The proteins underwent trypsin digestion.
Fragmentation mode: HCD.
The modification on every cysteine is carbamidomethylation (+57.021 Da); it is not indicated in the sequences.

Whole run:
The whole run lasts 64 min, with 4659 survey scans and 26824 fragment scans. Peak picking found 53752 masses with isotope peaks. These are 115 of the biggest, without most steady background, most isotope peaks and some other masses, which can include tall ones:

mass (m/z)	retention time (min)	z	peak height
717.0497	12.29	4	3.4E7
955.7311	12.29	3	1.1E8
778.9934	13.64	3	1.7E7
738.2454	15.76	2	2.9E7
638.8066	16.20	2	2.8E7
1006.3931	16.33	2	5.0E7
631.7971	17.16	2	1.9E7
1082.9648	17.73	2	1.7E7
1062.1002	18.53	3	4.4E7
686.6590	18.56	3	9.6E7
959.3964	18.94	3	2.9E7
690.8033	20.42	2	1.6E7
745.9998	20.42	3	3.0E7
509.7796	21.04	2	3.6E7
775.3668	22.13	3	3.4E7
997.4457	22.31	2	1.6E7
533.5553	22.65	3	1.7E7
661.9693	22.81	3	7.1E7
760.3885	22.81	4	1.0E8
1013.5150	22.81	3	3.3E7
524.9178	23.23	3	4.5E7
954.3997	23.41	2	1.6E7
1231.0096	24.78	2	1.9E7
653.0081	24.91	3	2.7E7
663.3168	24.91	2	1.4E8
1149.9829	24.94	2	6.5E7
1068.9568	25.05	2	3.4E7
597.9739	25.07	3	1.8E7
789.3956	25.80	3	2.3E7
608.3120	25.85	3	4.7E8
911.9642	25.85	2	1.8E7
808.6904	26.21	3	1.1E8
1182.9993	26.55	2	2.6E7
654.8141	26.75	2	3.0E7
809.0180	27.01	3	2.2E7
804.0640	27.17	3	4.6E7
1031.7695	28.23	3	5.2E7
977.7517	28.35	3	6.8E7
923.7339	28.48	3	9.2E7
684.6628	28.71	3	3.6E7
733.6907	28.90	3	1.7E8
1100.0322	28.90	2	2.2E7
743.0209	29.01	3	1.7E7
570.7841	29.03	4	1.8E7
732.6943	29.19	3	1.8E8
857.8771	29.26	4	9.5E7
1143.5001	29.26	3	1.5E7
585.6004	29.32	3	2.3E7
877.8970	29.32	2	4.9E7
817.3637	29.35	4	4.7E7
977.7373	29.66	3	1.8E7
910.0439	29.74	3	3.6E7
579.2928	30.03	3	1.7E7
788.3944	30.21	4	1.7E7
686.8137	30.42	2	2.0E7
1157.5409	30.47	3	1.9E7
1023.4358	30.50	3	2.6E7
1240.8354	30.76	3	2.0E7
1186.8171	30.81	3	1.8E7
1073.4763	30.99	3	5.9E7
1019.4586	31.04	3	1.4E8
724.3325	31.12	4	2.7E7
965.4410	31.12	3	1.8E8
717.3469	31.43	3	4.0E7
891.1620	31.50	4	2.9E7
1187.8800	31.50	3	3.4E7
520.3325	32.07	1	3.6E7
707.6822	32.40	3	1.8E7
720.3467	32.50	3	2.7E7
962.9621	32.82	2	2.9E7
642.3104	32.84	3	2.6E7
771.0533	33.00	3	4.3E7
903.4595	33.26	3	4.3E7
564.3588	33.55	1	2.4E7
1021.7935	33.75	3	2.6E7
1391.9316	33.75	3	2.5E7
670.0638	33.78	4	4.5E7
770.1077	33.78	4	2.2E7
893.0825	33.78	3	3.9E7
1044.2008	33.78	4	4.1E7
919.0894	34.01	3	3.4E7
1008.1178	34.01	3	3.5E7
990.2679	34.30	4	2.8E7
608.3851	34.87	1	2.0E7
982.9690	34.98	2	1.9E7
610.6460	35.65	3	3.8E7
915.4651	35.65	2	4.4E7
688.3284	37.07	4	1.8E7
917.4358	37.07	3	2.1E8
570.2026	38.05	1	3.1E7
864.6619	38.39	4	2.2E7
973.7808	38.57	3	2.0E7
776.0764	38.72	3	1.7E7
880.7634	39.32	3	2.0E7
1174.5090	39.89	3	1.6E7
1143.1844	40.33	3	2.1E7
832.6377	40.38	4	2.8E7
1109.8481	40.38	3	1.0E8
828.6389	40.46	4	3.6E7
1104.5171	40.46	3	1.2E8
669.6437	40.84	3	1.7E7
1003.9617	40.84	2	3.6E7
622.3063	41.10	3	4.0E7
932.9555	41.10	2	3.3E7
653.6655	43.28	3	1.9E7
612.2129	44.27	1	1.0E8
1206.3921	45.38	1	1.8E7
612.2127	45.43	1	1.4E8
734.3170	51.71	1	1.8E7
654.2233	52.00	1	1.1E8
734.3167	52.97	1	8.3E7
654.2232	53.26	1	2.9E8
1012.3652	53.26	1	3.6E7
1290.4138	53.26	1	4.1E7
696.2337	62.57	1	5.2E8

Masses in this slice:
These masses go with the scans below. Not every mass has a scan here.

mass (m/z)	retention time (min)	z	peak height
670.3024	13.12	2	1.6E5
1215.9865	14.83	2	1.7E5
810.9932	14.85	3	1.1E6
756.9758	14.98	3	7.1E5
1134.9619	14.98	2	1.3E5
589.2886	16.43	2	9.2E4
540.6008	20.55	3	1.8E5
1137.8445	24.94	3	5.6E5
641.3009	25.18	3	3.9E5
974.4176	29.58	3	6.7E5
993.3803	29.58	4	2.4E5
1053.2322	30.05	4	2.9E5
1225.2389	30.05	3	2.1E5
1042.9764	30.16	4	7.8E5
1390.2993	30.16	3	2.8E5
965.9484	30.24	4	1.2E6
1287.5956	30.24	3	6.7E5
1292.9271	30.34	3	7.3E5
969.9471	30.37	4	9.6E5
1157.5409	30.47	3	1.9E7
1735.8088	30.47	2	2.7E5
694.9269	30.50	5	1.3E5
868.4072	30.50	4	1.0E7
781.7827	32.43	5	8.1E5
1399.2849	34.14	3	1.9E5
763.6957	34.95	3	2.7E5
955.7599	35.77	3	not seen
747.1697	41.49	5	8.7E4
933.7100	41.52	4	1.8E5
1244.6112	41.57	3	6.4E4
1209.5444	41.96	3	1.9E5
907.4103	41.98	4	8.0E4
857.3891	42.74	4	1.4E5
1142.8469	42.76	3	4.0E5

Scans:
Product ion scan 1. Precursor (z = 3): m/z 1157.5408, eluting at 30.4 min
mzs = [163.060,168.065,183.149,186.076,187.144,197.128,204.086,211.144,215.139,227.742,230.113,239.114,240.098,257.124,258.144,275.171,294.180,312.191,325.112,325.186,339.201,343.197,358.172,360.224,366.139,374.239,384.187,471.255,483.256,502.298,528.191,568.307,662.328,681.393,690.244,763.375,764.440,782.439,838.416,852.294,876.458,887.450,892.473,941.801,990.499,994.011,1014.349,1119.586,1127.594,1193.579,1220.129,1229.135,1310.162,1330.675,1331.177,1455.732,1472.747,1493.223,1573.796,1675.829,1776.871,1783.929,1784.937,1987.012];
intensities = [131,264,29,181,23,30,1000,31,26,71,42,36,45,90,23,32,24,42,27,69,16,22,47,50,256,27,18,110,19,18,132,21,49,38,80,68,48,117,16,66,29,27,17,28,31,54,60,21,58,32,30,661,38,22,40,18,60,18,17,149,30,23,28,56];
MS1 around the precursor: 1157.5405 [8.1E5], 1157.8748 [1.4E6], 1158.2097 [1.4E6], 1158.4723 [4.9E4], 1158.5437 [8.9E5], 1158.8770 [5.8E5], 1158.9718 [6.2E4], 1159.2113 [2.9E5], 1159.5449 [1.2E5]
What it could be:
1. ITQQPLTPASQVN[Glycan:HexNAc2Hex5]LTCQVQK | highly likely, 90%
Fragment annotation:
168.065 → HexNAc-2H2O
183.149 → internal PL-CO
186.076 → HexNAc-H2O
187.144 → a2
197.128 → b2-H2O
204.086 → HexNAc
211.144 → internal PL
215.139 → b2
230.113 → internal TQ
257.124 → internal QQ
258.144 → y2-NH3
275.171 → y2
294.180 → internal PLT-H2O
312.191 → internal PLT
325.186 → b3-H2O
339.201 → internal QPL
343.197 → b3
358.172 → internal TQQ
366.139 → HexHexNAc
374.239 → y3
384.187 → internal PASQ
471.255 → b4
483.256 → internal PASQV
502.298 → y4
528.191 → Hex2HexNAc
568.307 → b5
662.328 → y5
681.393 → b6
763.375 → y6
782.439 → b7
876.458 → y7
887.450 → Y2^3+
892.473 → y16^2+
990.499 → y8
1127.594 → Y0^2+
1229.135 → Y1^2+
1330.675 → Y2^2+
1331.177 → Y2^2+ isotope
1455.732 → y13-NH3
1472.747 → y13
1573.796 → y14
1783.929 → y16
1784.937 → y16 isotope

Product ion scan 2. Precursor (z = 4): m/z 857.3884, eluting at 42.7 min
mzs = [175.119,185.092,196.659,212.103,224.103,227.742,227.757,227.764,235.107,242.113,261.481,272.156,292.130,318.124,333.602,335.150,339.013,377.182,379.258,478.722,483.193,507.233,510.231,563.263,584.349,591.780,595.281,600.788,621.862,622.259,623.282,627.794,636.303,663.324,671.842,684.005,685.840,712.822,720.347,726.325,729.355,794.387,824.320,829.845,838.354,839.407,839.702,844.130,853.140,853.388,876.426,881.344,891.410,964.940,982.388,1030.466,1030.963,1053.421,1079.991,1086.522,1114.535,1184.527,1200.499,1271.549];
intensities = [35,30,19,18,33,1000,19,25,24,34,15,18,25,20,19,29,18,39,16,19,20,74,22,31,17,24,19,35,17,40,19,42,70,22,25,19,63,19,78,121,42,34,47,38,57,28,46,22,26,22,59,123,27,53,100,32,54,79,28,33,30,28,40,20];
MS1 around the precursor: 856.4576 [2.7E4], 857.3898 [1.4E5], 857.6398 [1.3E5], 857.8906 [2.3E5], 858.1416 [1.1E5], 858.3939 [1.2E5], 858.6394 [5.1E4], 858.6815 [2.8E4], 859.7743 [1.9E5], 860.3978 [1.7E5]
What it could be:
1. QSFTGHISDINAVSFFPSGYAFATGSDDATCR | almost certain, 99%
Fragment annotation:
175.119 → y1
224.103 → internal PSG-H2O
242.113 → internal PSG
292.130 → internal GYA
318.124 → y2-NH3
335.150 → y2
377.182 → b7-H2O^2+
483.193 → y9-NH3^2+
507.233 → y4
591.780 → b11-H2O^2+
600.788 → b11^2+
622.259 → y5
623.282 → internal PSGYAF
627.794 → b12-NH3^2+
636.303 → b12^2+
685.840 → b13^2+
720.347 → b14-H2O^2+
729.355 → b14^2+
794.387 → b15-NH3^2+
824.320 → y7
829.845 → y16-NH3^2+
838.354 → y16^2+
853.140 → parent-NH3^4+
853.388 → parent-NH3^4+ isotope
876.426 → b16^2+
881.344 → y8
982.388 → y9
1053.421 → y10
1086.522 → b10
1200.499 → y11
1271.549 → y12

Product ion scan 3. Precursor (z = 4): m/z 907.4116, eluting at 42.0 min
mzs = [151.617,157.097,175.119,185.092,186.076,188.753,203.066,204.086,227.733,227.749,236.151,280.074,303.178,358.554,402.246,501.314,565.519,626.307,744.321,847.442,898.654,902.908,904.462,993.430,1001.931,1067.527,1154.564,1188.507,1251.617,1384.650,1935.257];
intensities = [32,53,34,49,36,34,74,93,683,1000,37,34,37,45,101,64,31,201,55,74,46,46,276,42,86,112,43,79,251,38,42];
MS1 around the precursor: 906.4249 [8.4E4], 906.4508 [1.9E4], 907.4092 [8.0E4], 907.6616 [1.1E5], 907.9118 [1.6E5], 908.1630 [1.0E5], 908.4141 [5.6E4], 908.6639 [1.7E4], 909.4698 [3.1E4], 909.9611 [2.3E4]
What it could be:
1. SDGDTDSVSTMVVHDVEEVSGTQPSYGGGTMVVQR | highly likely, 90%
Fragment annotation:
175.119 → y1
203.066 → b2
303.178 → y2
402.246 → y3
501.314 → y4
626.307 → y12^2+
847.442 → y8
902.908 → parent-H2O^4+
904.462 → y9
1001.931 → b19^2+
1067.527 → y10
1154.564 → y11
1188.507 → b23^2+
1251.617 → y12

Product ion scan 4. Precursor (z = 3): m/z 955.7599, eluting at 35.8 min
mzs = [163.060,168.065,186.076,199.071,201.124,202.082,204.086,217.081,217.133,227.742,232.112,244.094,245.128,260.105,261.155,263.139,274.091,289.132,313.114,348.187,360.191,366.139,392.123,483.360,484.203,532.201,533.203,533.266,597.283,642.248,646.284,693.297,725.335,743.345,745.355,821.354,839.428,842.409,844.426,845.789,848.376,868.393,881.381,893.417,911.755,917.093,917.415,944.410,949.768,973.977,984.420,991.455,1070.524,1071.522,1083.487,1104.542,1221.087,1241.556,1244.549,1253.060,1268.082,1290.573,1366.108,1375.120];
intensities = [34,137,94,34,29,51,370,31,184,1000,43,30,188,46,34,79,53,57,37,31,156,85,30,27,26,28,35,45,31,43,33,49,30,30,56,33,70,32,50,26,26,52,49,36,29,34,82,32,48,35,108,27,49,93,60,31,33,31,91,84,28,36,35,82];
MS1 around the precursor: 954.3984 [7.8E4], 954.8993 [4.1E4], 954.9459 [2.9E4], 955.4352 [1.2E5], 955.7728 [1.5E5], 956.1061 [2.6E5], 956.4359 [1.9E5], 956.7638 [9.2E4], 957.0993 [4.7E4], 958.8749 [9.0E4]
What it could be:
1. IDGDTIMFSNVQESSSAVYQCNASNK | highly likely, 90%
Fragment annotation:
201.124 → a2
261.155 → y2
348.187 → y3
484.203 → b5-H2O
533.266 → y5
597.283 → b6-H2O
693.297 → y6
821.354 → y7
984.420 → y8
1083.487 → y9
1241.556 → y11
1290.573 → y23^2+

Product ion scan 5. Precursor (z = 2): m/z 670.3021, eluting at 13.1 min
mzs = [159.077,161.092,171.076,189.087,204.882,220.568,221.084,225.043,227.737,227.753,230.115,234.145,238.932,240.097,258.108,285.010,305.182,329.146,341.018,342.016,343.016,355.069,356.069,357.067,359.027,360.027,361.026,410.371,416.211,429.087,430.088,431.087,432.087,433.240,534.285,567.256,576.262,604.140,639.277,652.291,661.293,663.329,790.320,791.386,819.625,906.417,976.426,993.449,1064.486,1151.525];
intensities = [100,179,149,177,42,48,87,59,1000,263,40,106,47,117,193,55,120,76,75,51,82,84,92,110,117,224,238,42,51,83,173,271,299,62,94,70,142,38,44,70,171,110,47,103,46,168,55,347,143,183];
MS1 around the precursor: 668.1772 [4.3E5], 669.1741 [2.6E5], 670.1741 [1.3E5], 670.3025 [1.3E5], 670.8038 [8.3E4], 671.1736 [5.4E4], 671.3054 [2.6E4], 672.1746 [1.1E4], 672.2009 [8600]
What it could be:
1. TSSASDQETQASK | almost certain, 99%
Fragment annotation:
159.077 → internal SA
161.092 → a2
171.076 → b2-H2O
189.087 → b2
230.115 → internal TQ
234.145 → y2
258.108 → b3-H2O
305.182 → y3
329.146 → b4-H2O
416.211 → y4-NH3
433.240 → y4
534.285 → y5
567.256 → y11-H2O^2+
576.262 → y11^2+
661.293 → parent-H2O^2+
663.329 → y6
791.386 → y7
906.417 → y8
976.426 → y9-NH3
993.449 → y9
1064.486 → y10
1151.525 → y11

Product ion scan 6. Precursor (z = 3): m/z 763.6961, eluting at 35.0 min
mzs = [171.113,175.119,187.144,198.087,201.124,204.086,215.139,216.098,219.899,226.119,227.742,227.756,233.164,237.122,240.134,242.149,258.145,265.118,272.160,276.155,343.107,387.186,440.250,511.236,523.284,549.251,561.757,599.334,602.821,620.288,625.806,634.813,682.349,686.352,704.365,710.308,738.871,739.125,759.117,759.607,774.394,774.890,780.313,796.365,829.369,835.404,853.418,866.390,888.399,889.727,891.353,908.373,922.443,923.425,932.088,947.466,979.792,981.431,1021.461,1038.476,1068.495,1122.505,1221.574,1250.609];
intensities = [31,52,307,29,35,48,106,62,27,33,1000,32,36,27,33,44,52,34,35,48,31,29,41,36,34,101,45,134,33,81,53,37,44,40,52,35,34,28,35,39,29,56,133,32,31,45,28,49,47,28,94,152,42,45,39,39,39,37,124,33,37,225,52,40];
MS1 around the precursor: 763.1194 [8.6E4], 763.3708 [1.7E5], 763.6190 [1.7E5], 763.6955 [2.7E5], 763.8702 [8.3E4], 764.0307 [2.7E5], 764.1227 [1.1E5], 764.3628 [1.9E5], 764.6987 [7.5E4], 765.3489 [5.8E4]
What it could be:
1. TLGSVTYMSQVTIQCAGSEEK | almost certain, 99%
Fragment annotation:
171.113 → internal LG
187.144 → a2
198.087 → internal SQ-H2O
201.124 → internal VT
215.139 → b2
216.098 → internal SQ
237.122 → internal TY-CO
242.149 → internal IQ
258.145 → y2-H2O
265.118 → internal TY
272.160 → b3
276.155 → y2
387.186 → y3-H2O
440.250 → b5-H2O
511.236 → y9^2+
549.251 → y5
561.757 → y10^2+
620.288 → y6
704.365 → b7-H2O
780.313 → y7
835.404 → b8-H2O
853.418 → b8
891.353 → y8-NH3
908.373 → y8
1021.461 → y9
1068.495 → b10
1122.505 → y10
1221.574 → y11
1250.609 → b12-H2O

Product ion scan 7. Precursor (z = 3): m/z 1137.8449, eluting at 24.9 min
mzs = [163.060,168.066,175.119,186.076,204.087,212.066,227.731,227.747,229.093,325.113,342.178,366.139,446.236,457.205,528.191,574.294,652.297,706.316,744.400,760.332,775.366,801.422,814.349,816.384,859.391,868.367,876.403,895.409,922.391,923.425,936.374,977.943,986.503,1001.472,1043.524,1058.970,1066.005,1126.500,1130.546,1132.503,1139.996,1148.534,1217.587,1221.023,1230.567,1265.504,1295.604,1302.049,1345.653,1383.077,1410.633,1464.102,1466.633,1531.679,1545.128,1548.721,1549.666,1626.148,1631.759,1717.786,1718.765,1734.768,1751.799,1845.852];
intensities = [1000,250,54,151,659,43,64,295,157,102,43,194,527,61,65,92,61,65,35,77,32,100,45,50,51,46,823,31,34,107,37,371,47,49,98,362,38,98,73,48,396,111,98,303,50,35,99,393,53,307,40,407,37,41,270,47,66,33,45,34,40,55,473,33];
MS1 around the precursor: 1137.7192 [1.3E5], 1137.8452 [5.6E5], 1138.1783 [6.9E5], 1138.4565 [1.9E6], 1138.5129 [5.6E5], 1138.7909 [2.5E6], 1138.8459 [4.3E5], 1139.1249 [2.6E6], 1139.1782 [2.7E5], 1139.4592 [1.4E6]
What it could be: no confident match

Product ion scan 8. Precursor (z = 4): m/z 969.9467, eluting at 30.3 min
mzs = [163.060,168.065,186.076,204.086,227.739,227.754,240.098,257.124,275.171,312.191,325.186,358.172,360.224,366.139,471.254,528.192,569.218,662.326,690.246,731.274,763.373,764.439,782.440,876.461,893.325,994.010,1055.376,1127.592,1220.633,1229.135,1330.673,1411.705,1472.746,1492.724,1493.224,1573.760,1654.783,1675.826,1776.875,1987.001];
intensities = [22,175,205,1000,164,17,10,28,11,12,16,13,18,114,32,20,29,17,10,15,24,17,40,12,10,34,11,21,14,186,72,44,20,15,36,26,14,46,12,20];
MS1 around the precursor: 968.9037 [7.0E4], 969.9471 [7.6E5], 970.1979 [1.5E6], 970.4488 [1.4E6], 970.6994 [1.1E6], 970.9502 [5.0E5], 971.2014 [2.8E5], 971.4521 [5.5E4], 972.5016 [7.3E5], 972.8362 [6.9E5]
What it could be:
1. ITQQPLTPASQVN[Glycan:HexNAc4Hex5]LTCQVQK | highly likely, 90%
Fragment annotation:
168.065 → HexNAc-2H2O
186.076 → HexNAc-H2O
204.086 → HexNAc
257.124 → internal QQ
275.171 → y2
312.191 → internal PLT
325.186 → b3-H2O
358.172 → internal TQQ
366.139 → HexHexNAc
471.254 → b4
528.192 → Hex2HexNAc
662.326 → y5
763.373 → y6
782.440 → b7
876.461 → y7
1127.592 → Y0^2+
1229.135 → Y1^2+
1330.673 → Y2^2+
1411.705 → Y3^2+
1472.746 → y13
1492.724 → Y4^2+
1493.224 → Y4^2+ isotope
1573.760 → Y5^2+

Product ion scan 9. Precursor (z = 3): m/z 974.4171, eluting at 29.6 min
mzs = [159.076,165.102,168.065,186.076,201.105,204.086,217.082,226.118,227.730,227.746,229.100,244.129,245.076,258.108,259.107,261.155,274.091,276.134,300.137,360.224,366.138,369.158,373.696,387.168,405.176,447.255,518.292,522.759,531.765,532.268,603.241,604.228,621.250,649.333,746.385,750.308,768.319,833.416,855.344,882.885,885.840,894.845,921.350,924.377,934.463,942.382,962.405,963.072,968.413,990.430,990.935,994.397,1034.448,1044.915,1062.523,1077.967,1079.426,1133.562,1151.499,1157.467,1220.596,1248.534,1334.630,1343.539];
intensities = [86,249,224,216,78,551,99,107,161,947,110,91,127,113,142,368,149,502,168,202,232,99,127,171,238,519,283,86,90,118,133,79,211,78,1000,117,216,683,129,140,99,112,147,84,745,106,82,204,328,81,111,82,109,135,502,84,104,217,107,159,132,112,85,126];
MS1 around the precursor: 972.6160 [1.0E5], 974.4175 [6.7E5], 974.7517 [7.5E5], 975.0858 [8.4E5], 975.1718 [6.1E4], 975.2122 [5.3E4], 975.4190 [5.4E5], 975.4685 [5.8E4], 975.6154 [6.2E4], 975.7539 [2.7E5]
What it could be:
1. FQESEFSSSQGEDENSAQTSPMASVNK | almost certain, 99%
Fragment annotation:
159.076 → internal SA
201.105 → internal PM-CO
217.082 → internal ES
229.100 → internal PM
244.129 → y2-NH3
245.076 → internal ED
258.108 → internal QE
259.107 → b2-NH3
261.155 → y2
276.134 → b2
300.137 → internal PMA
360.224 → y3
373.696 → y7^2+
387.168 → b3-H2O
405.176 → b3
447.255 → y4
518.292 → y5
522.759 → y10-H2O^2+
531.765 → y10^2+
532.268 → y10^2+ isotope
603.241 → b5-H2O
604.228 → b5-NH3
621.250 → b5
649.333 → y6
746.385 → y7
750.308 → b6-H2O
768.319 → b6
833.416 → y8
855.344 → b7
882.885 → y17^2+
924.377 → b8-H2O
934.463 → y9
942.382 → b8
968.413 → parent-H2O^3+
990.430 → y19^2+
990.935 → y19^2+ isotope
1062.523 → y10
1133.562 → y11
1157.467 → b10
1220.596 → y12
1334.630 → y13
1343.539 → b12

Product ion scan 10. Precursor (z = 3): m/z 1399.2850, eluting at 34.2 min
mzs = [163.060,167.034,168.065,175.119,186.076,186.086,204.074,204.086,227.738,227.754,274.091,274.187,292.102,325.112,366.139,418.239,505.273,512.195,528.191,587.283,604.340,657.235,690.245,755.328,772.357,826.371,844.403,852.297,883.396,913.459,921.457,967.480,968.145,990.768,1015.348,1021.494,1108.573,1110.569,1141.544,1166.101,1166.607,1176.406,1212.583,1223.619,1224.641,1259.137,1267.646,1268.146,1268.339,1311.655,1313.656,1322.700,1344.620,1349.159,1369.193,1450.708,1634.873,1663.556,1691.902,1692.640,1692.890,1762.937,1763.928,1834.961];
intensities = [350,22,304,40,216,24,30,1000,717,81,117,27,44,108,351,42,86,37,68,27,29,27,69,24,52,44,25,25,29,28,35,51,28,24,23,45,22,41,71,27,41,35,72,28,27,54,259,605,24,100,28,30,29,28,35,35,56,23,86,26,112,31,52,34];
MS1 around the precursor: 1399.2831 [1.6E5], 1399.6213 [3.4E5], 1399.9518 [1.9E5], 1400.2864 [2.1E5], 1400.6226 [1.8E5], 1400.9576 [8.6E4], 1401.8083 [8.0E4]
What it could be:
1. VTNSNANAAGPLIVAGYNVSGSVR plus an N-glycan near 1865 Da; its composition is open | highly likely, 90%
Fragment annotation:
168.065 → HexNAc-2H2O
175.119 → y1
186.076 → HexNAc-H2O
186.086 → internal NA
204.086 → HexNAc
274.187 → y2
366.139 → HexHexNAc
418.239 → y4
505.273 → y5
528.191 → Hex2HexNAc
587.283 → b6
604.340 → y6
755.328 → b8-NH3
772.357 → b8
826.371 → b9-NH3
883.396 → b10-NH3
1108.573 → y11
1166.101 → Y0^2+
1166.607 → Y0^2+ isotope
1267.646 → Y1^2+
1268.146 → Y1^2+ isotope
1322.700 → b14
1369.193 → Y2^2+

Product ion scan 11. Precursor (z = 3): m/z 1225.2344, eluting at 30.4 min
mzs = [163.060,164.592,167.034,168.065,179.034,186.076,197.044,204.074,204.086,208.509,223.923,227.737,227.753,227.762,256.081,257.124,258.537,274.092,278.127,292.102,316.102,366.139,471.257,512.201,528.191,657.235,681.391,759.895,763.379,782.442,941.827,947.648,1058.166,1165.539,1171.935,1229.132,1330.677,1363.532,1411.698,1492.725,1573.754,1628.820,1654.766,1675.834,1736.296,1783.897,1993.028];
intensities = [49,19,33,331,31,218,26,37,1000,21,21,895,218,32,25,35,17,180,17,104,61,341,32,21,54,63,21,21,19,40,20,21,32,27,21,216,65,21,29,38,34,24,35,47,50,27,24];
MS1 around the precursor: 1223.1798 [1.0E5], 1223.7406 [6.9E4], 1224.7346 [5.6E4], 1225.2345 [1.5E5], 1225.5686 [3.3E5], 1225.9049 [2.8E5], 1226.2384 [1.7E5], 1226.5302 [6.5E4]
What it could be:
1. ITQQPLTPASQVNLTCQVQK with an N-glycan of about 1420 Da, composition not settled | highly likely, 90%
Fragment annotation:
168.065 → HexNAc-2H2O
186.076 → HexNAc-H2O
204.086 → HexNAc
257.124 → internal QQ
366.139 → HexHexNAc
471.257 → b4
528.191 → Hex2HexNAc
681.391 → b6
763.379 → y6
782.442 → b7
1229.132 → Y1^2+
1330.677 → Y2^2+
1411.698 → Y3^2+
1492.725 → Y4^2+
1573.754 → Y5^2+

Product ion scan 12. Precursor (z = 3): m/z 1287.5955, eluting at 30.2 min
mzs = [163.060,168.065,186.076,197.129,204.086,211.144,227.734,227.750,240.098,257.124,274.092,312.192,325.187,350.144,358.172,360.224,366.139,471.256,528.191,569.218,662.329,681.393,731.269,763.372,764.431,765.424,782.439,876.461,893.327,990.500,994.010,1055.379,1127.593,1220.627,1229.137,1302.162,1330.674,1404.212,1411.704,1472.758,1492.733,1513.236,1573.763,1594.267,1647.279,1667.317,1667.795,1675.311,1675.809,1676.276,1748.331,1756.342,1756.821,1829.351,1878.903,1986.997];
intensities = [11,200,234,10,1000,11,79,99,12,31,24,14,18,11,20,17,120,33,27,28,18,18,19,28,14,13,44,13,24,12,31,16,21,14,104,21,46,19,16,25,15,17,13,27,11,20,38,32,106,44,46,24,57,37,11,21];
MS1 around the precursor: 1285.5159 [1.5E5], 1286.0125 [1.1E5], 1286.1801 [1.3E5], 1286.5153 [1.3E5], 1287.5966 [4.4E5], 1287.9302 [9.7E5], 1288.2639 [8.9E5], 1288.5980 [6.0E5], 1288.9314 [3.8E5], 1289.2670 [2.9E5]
What it could be:
1. ITQQPLTPASQVN[Glycan:HexNAc4Hex4Fuc1]LTCQVQK | highly likely, 90%
Fragment annotation:
168.065 → HexNAc-2H2O
186.076 → HexNAc-H2O
197.129 → b2-H2O
204.086 → HexNAc
211.144 → internal PL
257.124 → internal QQ
312.192 → internal PLT
325.187 → b3-H2O
358.172 → internal TQQ
366.139 → HexHexNAc
471.256 → b4
528.191 → Hex2HexNAc
662.329 → y5
681.393 → b6
763.372 → y6
764.431 → b7-H2O
782.439 → b7
876.461 → y7
990.500 → y8
1127.593 → Y0^2+
1229.137 → Y1^2+
1302.162 → Y1+Fuc^2+
1330.674 → Y2^2+
1411.704 → Y3^2+
1472.758 → y13
1492.733 → Y4^2+
1573.763 → Y5^2+

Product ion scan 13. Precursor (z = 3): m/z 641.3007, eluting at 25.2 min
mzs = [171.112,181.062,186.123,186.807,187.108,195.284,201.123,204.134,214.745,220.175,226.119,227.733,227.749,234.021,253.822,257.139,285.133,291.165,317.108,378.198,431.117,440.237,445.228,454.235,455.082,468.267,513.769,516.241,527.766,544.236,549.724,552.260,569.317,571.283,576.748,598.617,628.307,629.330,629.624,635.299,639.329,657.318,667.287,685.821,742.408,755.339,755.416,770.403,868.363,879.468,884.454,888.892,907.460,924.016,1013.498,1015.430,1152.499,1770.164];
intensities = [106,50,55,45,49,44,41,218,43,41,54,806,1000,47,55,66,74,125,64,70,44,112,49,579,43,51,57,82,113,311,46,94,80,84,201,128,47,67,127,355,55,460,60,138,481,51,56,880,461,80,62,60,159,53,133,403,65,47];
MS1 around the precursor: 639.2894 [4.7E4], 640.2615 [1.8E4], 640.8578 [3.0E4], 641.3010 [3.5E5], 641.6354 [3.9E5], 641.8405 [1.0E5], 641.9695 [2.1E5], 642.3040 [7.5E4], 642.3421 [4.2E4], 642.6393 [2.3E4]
What it could be:
1. EREELIHFSNDSSSSGK | almost certain, 99%
Fragment annotation:
186.123 → y2-H2O
187.108 → y2-NH3
204.134 → y2
257.139 → internal HF-CO
285.133 → internal HF
291.165 → y3
317.108 → internal SND
378.198 → y4
445.228 → b7-H2O^2+
454.235 → b7^2+
516.241 → a4
527.766 → b8^2+
544.236 → b4
552.260 → y6
571.283 → b9^2+
576.748 → y11^2+
628.307 → b10^2+
635.299 → parent-H2O^3+
657.318 → b5
667.287 → y7
685.821 → b11^2+
742.408 → a6
770.403 → b6
868.363 → y9
879.468 → a7
907.460 → b7
1015.430 → y10
1152.499 → y11

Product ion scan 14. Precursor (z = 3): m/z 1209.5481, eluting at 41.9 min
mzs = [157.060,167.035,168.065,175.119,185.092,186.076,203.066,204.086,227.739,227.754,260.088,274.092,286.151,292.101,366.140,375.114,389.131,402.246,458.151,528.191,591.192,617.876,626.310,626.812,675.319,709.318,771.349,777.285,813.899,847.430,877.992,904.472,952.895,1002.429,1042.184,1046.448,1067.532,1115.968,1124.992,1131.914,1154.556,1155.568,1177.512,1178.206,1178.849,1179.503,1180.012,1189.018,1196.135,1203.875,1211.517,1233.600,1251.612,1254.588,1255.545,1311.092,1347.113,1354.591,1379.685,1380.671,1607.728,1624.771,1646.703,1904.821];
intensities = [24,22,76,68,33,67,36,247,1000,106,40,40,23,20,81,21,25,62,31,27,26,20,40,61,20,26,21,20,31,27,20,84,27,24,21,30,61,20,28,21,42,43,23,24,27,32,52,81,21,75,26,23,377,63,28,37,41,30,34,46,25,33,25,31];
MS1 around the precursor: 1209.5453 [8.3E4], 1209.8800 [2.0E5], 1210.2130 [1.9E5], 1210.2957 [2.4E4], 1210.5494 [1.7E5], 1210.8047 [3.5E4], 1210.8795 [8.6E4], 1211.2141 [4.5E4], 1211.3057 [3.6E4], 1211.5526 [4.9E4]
Same neutral mass as scan 3, at another charge and at about the same time. Recurring here: that scan's b2, y1, y3, y9, y10, y11, y12 and y12^2+.
What it could be:
1. SDGDTDSVSTMVVHDVEEVSGTQPSYGGGTMVVQR | highly likely, 90%
Fragment annotation:
175.119 → y1
203.066 → b2
260.088 → b3
286.151 → y2-NH3
375.114 → b4
389.131 → internal DGDT
402.246 → y3
458.151 → b5-H2O
591.192 → b6
626.310 → y12^2+
626.812 → y12^2+ isotope
777.285 → b8
904.472 → y9
1067.532 → y10
1154.556 → y11
1155.568 → y11 isotope
1179.503 → b23-H2O^2+
1180.012 → b23-NH3^2+
1203.875 → parent-NH3^3+
1233.600 → y12-H2O
1251.612 → y12
1379.685 → y13
1607.728 → y16-NH3
1624.771 → y16

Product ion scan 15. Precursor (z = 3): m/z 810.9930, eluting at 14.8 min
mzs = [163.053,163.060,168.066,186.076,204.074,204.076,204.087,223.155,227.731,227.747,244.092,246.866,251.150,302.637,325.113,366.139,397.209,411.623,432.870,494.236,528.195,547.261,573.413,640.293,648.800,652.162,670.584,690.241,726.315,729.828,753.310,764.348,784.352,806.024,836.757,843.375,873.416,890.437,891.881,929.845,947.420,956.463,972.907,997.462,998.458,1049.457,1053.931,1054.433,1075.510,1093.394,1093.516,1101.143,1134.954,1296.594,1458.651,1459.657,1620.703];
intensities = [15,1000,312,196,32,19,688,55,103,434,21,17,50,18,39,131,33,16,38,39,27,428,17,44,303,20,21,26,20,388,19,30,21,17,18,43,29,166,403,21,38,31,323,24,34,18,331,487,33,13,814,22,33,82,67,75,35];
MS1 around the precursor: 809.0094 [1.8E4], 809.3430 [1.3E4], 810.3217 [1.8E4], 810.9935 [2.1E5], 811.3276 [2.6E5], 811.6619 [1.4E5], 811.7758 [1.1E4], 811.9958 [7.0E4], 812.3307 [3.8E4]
What it could be:
1. HIN[Glycan:HexNAc2Hex7]ESYK | highly likely, 90%
Fragment annotation:
168.066 → HexNAc-2H2O
186.076 → HexNAc-H2O
204.087 → HexNAc
223.155 → a2
244.092 → internal NE
251.150 → b2
366.139 → HexHexNAc
397.209 → y3
432.870 → Y2^3+
494.236 → b4
528.195 → Hex2HexNAc
547.261 → Y1^2+
640.293 → y5
648.800 → Y2^2+
726.315 → b6-H2O
729.828 → Y3^2+
890.437 → Y0
891.881 → Y5^2+
1093.516 → Y1
1296.594 → Y2
1458.651 → Y3
1459.657 → Y3 isotope
1620.703 → Y4

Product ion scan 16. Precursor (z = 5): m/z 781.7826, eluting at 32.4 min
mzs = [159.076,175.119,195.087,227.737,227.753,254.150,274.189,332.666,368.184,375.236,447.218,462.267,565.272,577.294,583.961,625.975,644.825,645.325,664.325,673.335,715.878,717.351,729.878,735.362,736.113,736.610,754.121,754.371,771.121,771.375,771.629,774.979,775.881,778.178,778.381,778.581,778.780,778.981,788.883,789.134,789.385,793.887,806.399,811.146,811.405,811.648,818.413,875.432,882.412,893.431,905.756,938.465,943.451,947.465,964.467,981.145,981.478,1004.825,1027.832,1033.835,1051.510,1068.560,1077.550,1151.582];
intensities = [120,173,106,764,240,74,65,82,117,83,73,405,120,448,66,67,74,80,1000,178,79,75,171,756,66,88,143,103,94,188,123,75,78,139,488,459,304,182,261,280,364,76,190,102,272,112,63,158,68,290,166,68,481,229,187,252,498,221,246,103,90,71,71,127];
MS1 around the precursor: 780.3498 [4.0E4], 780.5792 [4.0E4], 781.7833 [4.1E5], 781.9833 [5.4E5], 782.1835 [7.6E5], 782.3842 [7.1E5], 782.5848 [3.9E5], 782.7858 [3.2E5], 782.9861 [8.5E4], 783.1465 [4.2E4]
What it could be:
1. LQGHEGPVYAVHGIYQSGPSDGEQHALIASAASDSTVR | almost certain, 99%
Fragment annotation:
159.076 → internal AS
175.119 → y1
195.087 → internal GH
254.150 → internal GPV
274.189 → y2
332.666 → y6^2+
368.184 → y7^2+
375.236 → y3
447.218 → y9^2+
462.267 → y4
565.272 → b5
577.294 → y5
583.961 → b16^3+
644.825 → b12^2+
645.325 → b12^2+ isotope
664.325 → y6
673.335 → b13^2+
717.351 → y7-H2O
729.878 → b14^2+
735.362 → y7
778.178 → parent-H2O^5+
778.381 → parent-NH3^5+
778.581 → parent-NH3^5+ isotope
778.780 → parent-NH3^5+ 2nd isotope
778.981 → parent-NH3^5+ 3rd isotope
806.399 → y8
811.405 → b15^2+
818.413 → b8
875.432 → b16^2+
893.431 → y9
905.756 → b26^3+
938.465 → b18-H2O^2+
943.451 → b27^3+
947.465 → b18^2+
964.467 → y10
981.145 → b28^3+
981.478 → b9
1004.825 → b29^3+
1033.835 → b30^3+
1077.550 → y11
1151.582 → b11

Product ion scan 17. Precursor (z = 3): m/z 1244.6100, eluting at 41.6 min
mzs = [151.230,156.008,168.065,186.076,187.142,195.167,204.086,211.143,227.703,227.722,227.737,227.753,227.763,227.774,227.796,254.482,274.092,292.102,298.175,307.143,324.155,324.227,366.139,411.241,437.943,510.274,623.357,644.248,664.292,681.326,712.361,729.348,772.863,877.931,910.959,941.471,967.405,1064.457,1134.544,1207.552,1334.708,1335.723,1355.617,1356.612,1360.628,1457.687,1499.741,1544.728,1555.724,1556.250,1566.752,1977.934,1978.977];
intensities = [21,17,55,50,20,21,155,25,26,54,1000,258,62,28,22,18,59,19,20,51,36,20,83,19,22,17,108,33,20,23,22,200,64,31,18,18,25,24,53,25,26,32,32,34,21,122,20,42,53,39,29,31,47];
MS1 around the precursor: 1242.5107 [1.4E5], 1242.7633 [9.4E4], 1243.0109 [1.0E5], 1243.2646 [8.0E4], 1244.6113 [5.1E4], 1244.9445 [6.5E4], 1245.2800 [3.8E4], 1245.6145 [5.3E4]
What it could be:
1. APMPLLPPPPPPEPQSSEDPISPPEPQDLSSSICK | highly likely, 90%
Fragment annotation:
298.175 → internal PIS
307.143 → y2
324.155 → internal PPE
324.227 → internal PLL
510.274 → b5
623.357 → b6
644.248 → internal PQSSED
664.292 → y6-NH3
681.326 → y6
729.348 → y13^2+
772.863 → y14^2+
877.931 → y16^2+
1134.544 → y10
1334.708 → b13
1335.723 → b13 isotope
1360.628 → y12
1457.687 → y13
1544.728 → y14

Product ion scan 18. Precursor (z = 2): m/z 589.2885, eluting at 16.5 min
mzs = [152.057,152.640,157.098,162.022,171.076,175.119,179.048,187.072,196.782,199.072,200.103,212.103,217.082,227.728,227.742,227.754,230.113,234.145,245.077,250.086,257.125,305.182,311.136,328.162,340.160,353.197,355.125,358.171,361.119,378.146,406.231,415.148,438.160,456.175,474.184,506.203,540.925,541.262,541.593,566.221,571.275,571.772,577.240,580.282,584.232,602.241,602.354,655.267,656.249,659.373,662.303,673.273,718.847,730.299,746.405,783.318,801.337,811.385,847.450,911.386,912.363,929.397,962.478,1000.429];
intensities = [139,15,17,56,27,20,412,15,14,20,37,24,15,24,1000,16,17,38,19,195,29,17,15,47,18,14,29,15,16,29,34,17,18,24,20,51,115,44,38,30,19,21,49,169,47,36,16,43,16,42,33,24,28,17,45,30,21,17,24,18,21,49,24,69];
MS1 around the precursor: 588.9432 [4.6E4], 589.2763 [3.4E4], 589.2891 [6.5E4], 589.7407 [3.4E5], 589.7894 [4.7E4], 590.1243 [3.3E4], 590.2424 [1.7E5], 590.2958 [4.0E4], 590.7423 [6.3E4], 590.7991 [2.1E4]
What it could be:
1. QSDTSGPVTASK | highly likely, 90%
Fragment annotation:
199.072 → b2-NH3
234.145 → y2
305.182 → y3
406.231 → y4
415.148 → b4-NH3
580.282 → parent-H2O^2+
602.354 → y6
655.267 → b7-H2O
656.249 → b7-NH3
659.373 → y7
673.273 → b7
746.405 → y8
847.450 → y9
962.478 → y10

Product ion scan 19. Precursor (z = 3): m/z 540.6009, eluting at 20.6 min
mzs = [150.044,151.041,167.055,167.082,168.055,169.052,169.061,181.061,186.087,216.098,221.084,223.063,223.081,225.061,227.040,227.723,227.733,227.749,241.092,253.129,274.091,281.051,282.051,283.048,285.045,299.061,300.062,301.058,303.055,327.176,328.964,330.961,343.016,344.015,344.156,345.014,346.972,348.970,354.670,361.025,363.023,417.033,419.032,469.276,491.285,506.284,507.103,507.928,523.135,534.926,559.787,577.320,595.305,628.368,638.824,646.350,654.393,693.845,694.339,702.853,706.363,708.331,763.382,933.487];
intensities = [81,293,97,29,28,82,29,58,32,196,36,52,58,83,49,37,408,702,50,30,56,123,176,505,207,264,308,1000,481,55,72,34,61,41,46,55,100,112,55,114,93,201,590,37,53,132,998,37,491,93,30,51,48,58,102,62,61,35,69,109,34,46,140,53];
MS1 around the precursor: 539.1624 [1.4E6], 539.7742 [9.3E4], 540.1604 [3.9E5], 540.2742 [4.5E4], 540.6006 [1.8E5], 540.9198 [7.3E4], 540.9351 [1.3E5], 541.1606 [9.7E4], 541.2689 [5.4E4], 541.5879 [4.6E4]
What it could be:
1. SQQSAGQGLGEAPRPH | highly likely, 90%
Fragment annotation:
216.098 → b2
253.129 → y2
344.156 → b3
506.284 → y4
534.926 → parent-NH3^3+
559.787 → y11^2+
577.320 → y5
595.305 → y12^2+
638.824 → y13^2+
693.845 → y14-H2O^2+
694.339 → y14-NH3^2+
702.853 → y14^2+
706.363 → y6
763.382 → y7
933.487 → y9

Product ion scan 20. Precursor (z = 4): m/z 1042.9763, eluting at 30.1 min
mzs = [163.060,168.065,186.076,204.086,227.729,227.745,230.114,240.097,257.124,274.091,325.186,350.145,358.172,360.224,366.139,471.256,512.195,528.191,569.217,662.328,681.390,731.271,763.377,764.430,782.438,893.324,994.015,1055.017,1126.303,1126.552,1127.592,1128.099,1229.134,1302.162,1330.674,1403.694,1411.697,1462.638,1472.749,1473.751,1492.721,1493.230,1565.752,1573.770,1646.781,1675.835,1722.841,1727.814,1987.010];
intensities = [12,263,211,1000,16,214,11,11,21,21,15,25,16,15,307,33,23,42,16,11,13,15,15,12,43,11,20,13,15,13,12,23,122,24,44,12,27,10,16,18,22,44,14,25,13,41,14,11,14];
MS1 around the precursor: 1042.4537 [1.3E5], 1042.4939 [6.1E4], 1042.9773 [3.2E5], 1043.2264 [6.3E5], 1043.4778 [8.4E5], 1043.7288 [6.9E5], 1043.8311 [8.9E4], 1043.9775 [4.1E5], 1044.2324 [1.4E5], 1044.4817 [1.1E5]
What it could be:
1. ITQQPLTPASQVNLTCQVQK carrying about 1915 Da of N-glycan of unsettled composition | highly likely, 90%
Fragment annotation:
168.065 → HexNAc-2H2O
186.076 → HexNAc-H2O
204.086 → HexNAc
230.114 → internal TQ
257.124 → internal QQ
325.186 → b3-H2O
358.172 → internal TQQ
366.139 → HexHexNAc
471.256 → b4
512.195 → HexHexNAcFuc
528.191 → Hex2HexNAc
662.328 → y5
681.390 → b6
763.377 → y6
764.430 → b7-H2O
782.438 → b7
1127.592 → Y0^2+
1128.099 → Y0^2+ isotope
1229.134 → Y1^2+
1302.162 → Y1+Fuc^2+
1330.674 → Y2^2+
1403.694 → Y2+Fuc^2+
1411.697 → Y3^2+
1472.749 → y13
1473.751 → y13 isotope
1492.721 → Y4^2+
1493.230 → Y4^2+ isotope

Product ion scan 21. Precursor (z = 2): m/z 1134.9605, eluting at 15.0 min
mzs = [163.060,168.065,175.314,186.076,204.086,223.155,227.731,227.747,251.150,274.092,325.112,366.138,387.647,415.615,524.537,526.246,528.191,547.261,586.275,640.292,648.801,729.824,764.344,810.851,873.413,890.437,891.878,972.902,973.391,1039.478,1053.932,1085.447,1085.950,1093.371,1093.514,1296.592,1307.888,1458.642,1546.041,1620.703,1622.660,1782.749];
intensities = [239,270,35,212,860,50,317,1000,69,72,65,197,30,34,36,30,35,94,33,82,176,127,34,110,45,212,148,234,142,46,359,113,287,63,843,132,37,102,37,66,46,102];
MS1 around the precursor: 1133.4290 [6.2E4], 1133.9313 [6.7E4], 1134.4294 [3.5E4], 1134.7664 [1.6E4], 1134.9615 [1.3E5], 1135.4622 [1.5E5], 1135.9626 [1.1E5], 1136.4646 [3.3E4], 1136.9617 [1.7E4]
What it could be:
1. HIN[Glycan:HexNAc2Hex6]ESYK | highly likely, 90%
Fragment annotation:
168.065 → HexNAc-2H2O
186.076 → HexNAc-H2O
204.086 → HexNAc
223.155 → a2
251.150 → b2
366.138 → HexHexNAc
526.246 → y4
528.191 → Hex2HexNAc
547.261 → Y1^2+
640.292 → y5
648.801 → Y2^2+
729.824 → Y3^2+
810.851 → Y4^2+
890.437 → Y0
891.878 → Y5^2+
1093.514 → Y1
1296.592 → Y2
1458.642 → Y3
1620.703 → Y4
1782.749 → Y5

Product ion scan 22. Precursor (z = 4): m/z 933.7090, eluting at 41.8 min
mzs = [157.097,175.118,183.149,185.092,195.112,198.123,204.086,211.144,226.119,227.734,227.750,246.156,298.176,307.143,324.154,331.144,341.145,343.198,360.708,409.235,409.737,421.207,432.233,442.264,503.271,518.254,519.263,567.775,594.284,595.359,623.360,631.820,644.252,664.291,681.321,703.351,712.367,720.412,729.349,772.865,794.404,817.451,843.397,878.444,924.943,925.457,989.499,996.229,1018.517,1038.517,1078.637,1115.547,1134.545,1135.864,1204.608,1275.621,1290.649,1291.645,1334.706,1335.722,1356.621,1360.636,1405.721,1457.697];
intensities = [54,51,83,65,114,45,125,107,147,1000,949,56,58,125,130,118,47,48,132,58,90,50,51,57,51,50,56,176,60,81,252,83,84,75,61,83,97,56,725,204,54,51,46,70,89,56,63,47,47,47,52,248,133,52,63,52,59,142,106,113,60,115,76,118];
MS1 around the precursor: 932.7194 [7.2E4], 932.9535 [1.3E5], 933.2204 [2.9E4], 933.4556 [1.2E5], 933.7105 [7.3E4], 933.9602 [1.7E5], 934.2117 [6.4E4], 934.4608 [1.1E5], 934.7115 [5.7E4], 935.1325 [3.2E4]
Same neutral mass as scan 17, in a different charge state and at about the same time. The peaks in common include scan 17's b13, y2, y6, y10, y12, y13, y13^2+ and y14^2+.
What it could be:
1. APMPLLPPPPPPEPQSSEDPISPPEPQDLSSSICK | highly likely, 90%
Fragment annotation:
298.176 → internal PIS
307.143 → y2
324.154 → internal PPE
341.145 → internal PQD
421.207 → internal PPPE
567.775 → y10^2+
594.284 → y5
595.359 → a6
623.360 → b6
644.252 → internal PQSSED
664.291 → y6-NH3
681.321 → y6
720.412 → b7
729.349 → y13^2+
772.865 → y14^2+
794.404 → y7
817.451 → b8
1134.545 → y10
1334.706 → b13
1360.636 → y12
1457.697 → y13
Probable second peptide in the scan: AVCMLSNTTAIAEAWAR/2 at m/z 932.96, with y1 175.118, y2 246.156, b3 331.144, y3 432.233, y4 503.271, y6 703.351, y12 1290.649

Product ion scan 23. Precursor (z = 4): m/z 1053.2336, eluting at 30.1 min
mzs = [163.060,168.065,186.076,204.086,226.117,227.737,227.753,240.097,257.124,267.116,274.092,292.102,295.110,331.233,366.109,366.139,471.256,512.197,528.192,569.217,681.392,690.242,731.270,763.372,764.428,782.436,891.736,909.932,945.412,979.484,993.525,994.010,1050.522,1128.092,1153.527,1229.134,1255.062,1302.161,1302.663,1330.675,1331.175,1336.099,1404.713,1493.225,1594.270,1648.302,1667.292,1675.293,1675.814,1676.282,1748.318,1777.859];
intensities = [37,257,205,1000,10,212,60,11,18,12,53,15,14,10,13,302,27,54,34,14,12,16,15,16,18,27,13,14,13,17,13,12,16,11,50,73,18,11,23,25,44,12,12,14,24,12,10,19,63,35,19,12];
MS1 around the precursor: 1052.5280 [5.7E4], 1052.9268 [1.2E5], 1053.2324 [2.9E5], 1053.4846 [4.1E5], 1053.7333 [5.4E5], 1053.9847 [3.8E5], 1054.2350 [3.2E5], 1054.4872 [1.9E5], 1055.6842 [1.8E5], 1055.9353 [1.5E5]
What it could be:
1. ITQQPLTPASQVNLTCQVQK, glycosylated (about 1956 Da of glycan, composition uncertain) | highly likely, 90%
Fragment annotation:
168.065 → HexNAc-2H2O
186.076 → HexNAc-H2O
204.086 → HexNAc
226.117 → internal QP
257.124 → internal QQ
366.139 → HexHexNAc
471.256 → b4
512.197 → HexHexNAcFuc
528.192 → Hex2HexNAc
681.392 → b6
763.372 → y6
764.428 → b7-H2O
782.436 → b7
1229.134 → Y1^2+
1302.161 → Y1+Fuc^2+
1302.663 → Y1+Fuc^2+ isotope
1330.675 → Y2^2+
1331.175 → Y2^2+ isotope

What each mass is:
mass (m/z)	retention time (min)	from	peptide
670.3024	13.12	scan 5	TSSASDQETQASK
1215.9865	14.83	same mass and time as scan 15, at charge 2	HIN[Glycan:HexNAc2Hex7]ESYK
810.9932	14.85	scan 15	HIN[Glycan:HexNAc2Hex7]ESYK
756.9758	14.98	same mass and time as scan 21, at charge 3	HIN[Glycan:HexNAc2Hex6]ESYK
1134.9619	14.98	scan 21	HIN[Glycan:HexNAc2Hex6]ESYK
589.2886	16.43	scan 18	QSDTSGPVTASK
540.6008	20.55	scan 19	SQQSAGQGLGEAPRPH
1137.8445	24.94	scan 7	unassigned
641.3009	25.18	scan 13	EREELIHFSNDSSSSGK
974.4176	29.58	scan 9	FQESEFSSSQGEDENSAQTSPMASVNK
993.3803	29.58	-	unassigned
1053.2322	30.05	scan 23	ITQQPLTPASQVNLTCQVQK plus an N-glycan near 1956 Da; its composition is open
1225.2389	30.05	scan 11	ITQQPLTPASQVNLTCQVQK carrying about 1420 Da of N-glycan of unsettled composition
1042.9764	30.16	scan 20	ITQQPLTPASQVNLTCQVQK plus an N-glycan near 1915 Da; its composition is open
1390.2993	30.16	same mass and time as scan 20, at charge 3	ITQQPLTPASQVNLTCQVQK carrying about 1915 Da of N-glycan of unsettled composition
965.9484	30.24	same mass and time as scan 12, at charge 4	ITQQPLTPASQVN[Glycan:HexNAc4Hex4Fuc1]LTCQVQK
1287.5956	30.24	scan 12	ITQQPLTPASQVN[Glycan:HexNAc4Hex4Fuc1]LTCQVQK
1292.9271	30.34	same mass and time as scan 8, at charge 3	ITQQPLTPASQVN[Glycan:HexNAc4Hex5]LTCQVQK
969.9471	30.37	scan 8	ITQQPLTPASQVN[Glycan:HexNAc4Hex5]LTCQVQK
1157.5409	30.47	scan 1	ITQQPLTPASQVN[Glycan:HexNAc2Hex5]LTCQVQK
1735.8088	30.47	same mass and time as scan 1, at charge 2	ITQQPLTPASQVN[Glycan:HexNAc2Hex5]LTCQVQK
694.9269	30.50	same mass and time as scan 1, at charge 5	ITQQPLTPASQVN[Glycan:HexNAc2Hex5]LTCQVQK
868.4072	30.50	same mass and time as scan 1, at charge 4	ITQQPLTPASQVN[Glycan:HexNAc2Hex5]LTCQVQK
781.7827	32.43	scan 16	LQGHEGPVYAVHGIYQSGPSDGEQHALIASAASDSTVR
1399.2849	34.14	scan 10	VTNSNANAAGPLIVAGYNVSGSVR plus an N-glycan near 1865 Da; its composition is open
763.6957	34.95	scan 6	TLGSVTYMSQVTIQCAGSEEK
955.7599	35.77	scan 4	IDGDTIMFSNVQESSSAVYQCNASNK
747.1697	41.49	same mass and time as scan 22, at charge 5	APMPLLPPPPPPEPQSSEDPISPPEPQDLSSSICK
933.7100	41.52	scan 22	APMPLLPPPPPPEPQSSEDPISPPEPQDLSSSICK
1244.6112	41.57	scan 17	APMPLLPPPPPPEPQSSEDPISPPEPQDLSSSICK
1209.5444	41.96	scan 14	SDGDTDSVSTMVVHDVEEVSGTQPSYGGGTMVVQR
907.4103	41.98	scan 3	SDGDTDSVSTMVVHDVEEVSGTQPSYGGGTMVVQR
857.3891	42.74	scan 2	QSFTGHISDINAVSFFPSGYAFATGSDDATCR
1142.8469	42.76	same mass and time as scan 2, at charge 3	QSFTGHISDINAVSFFPSGYAFATGSDDATCR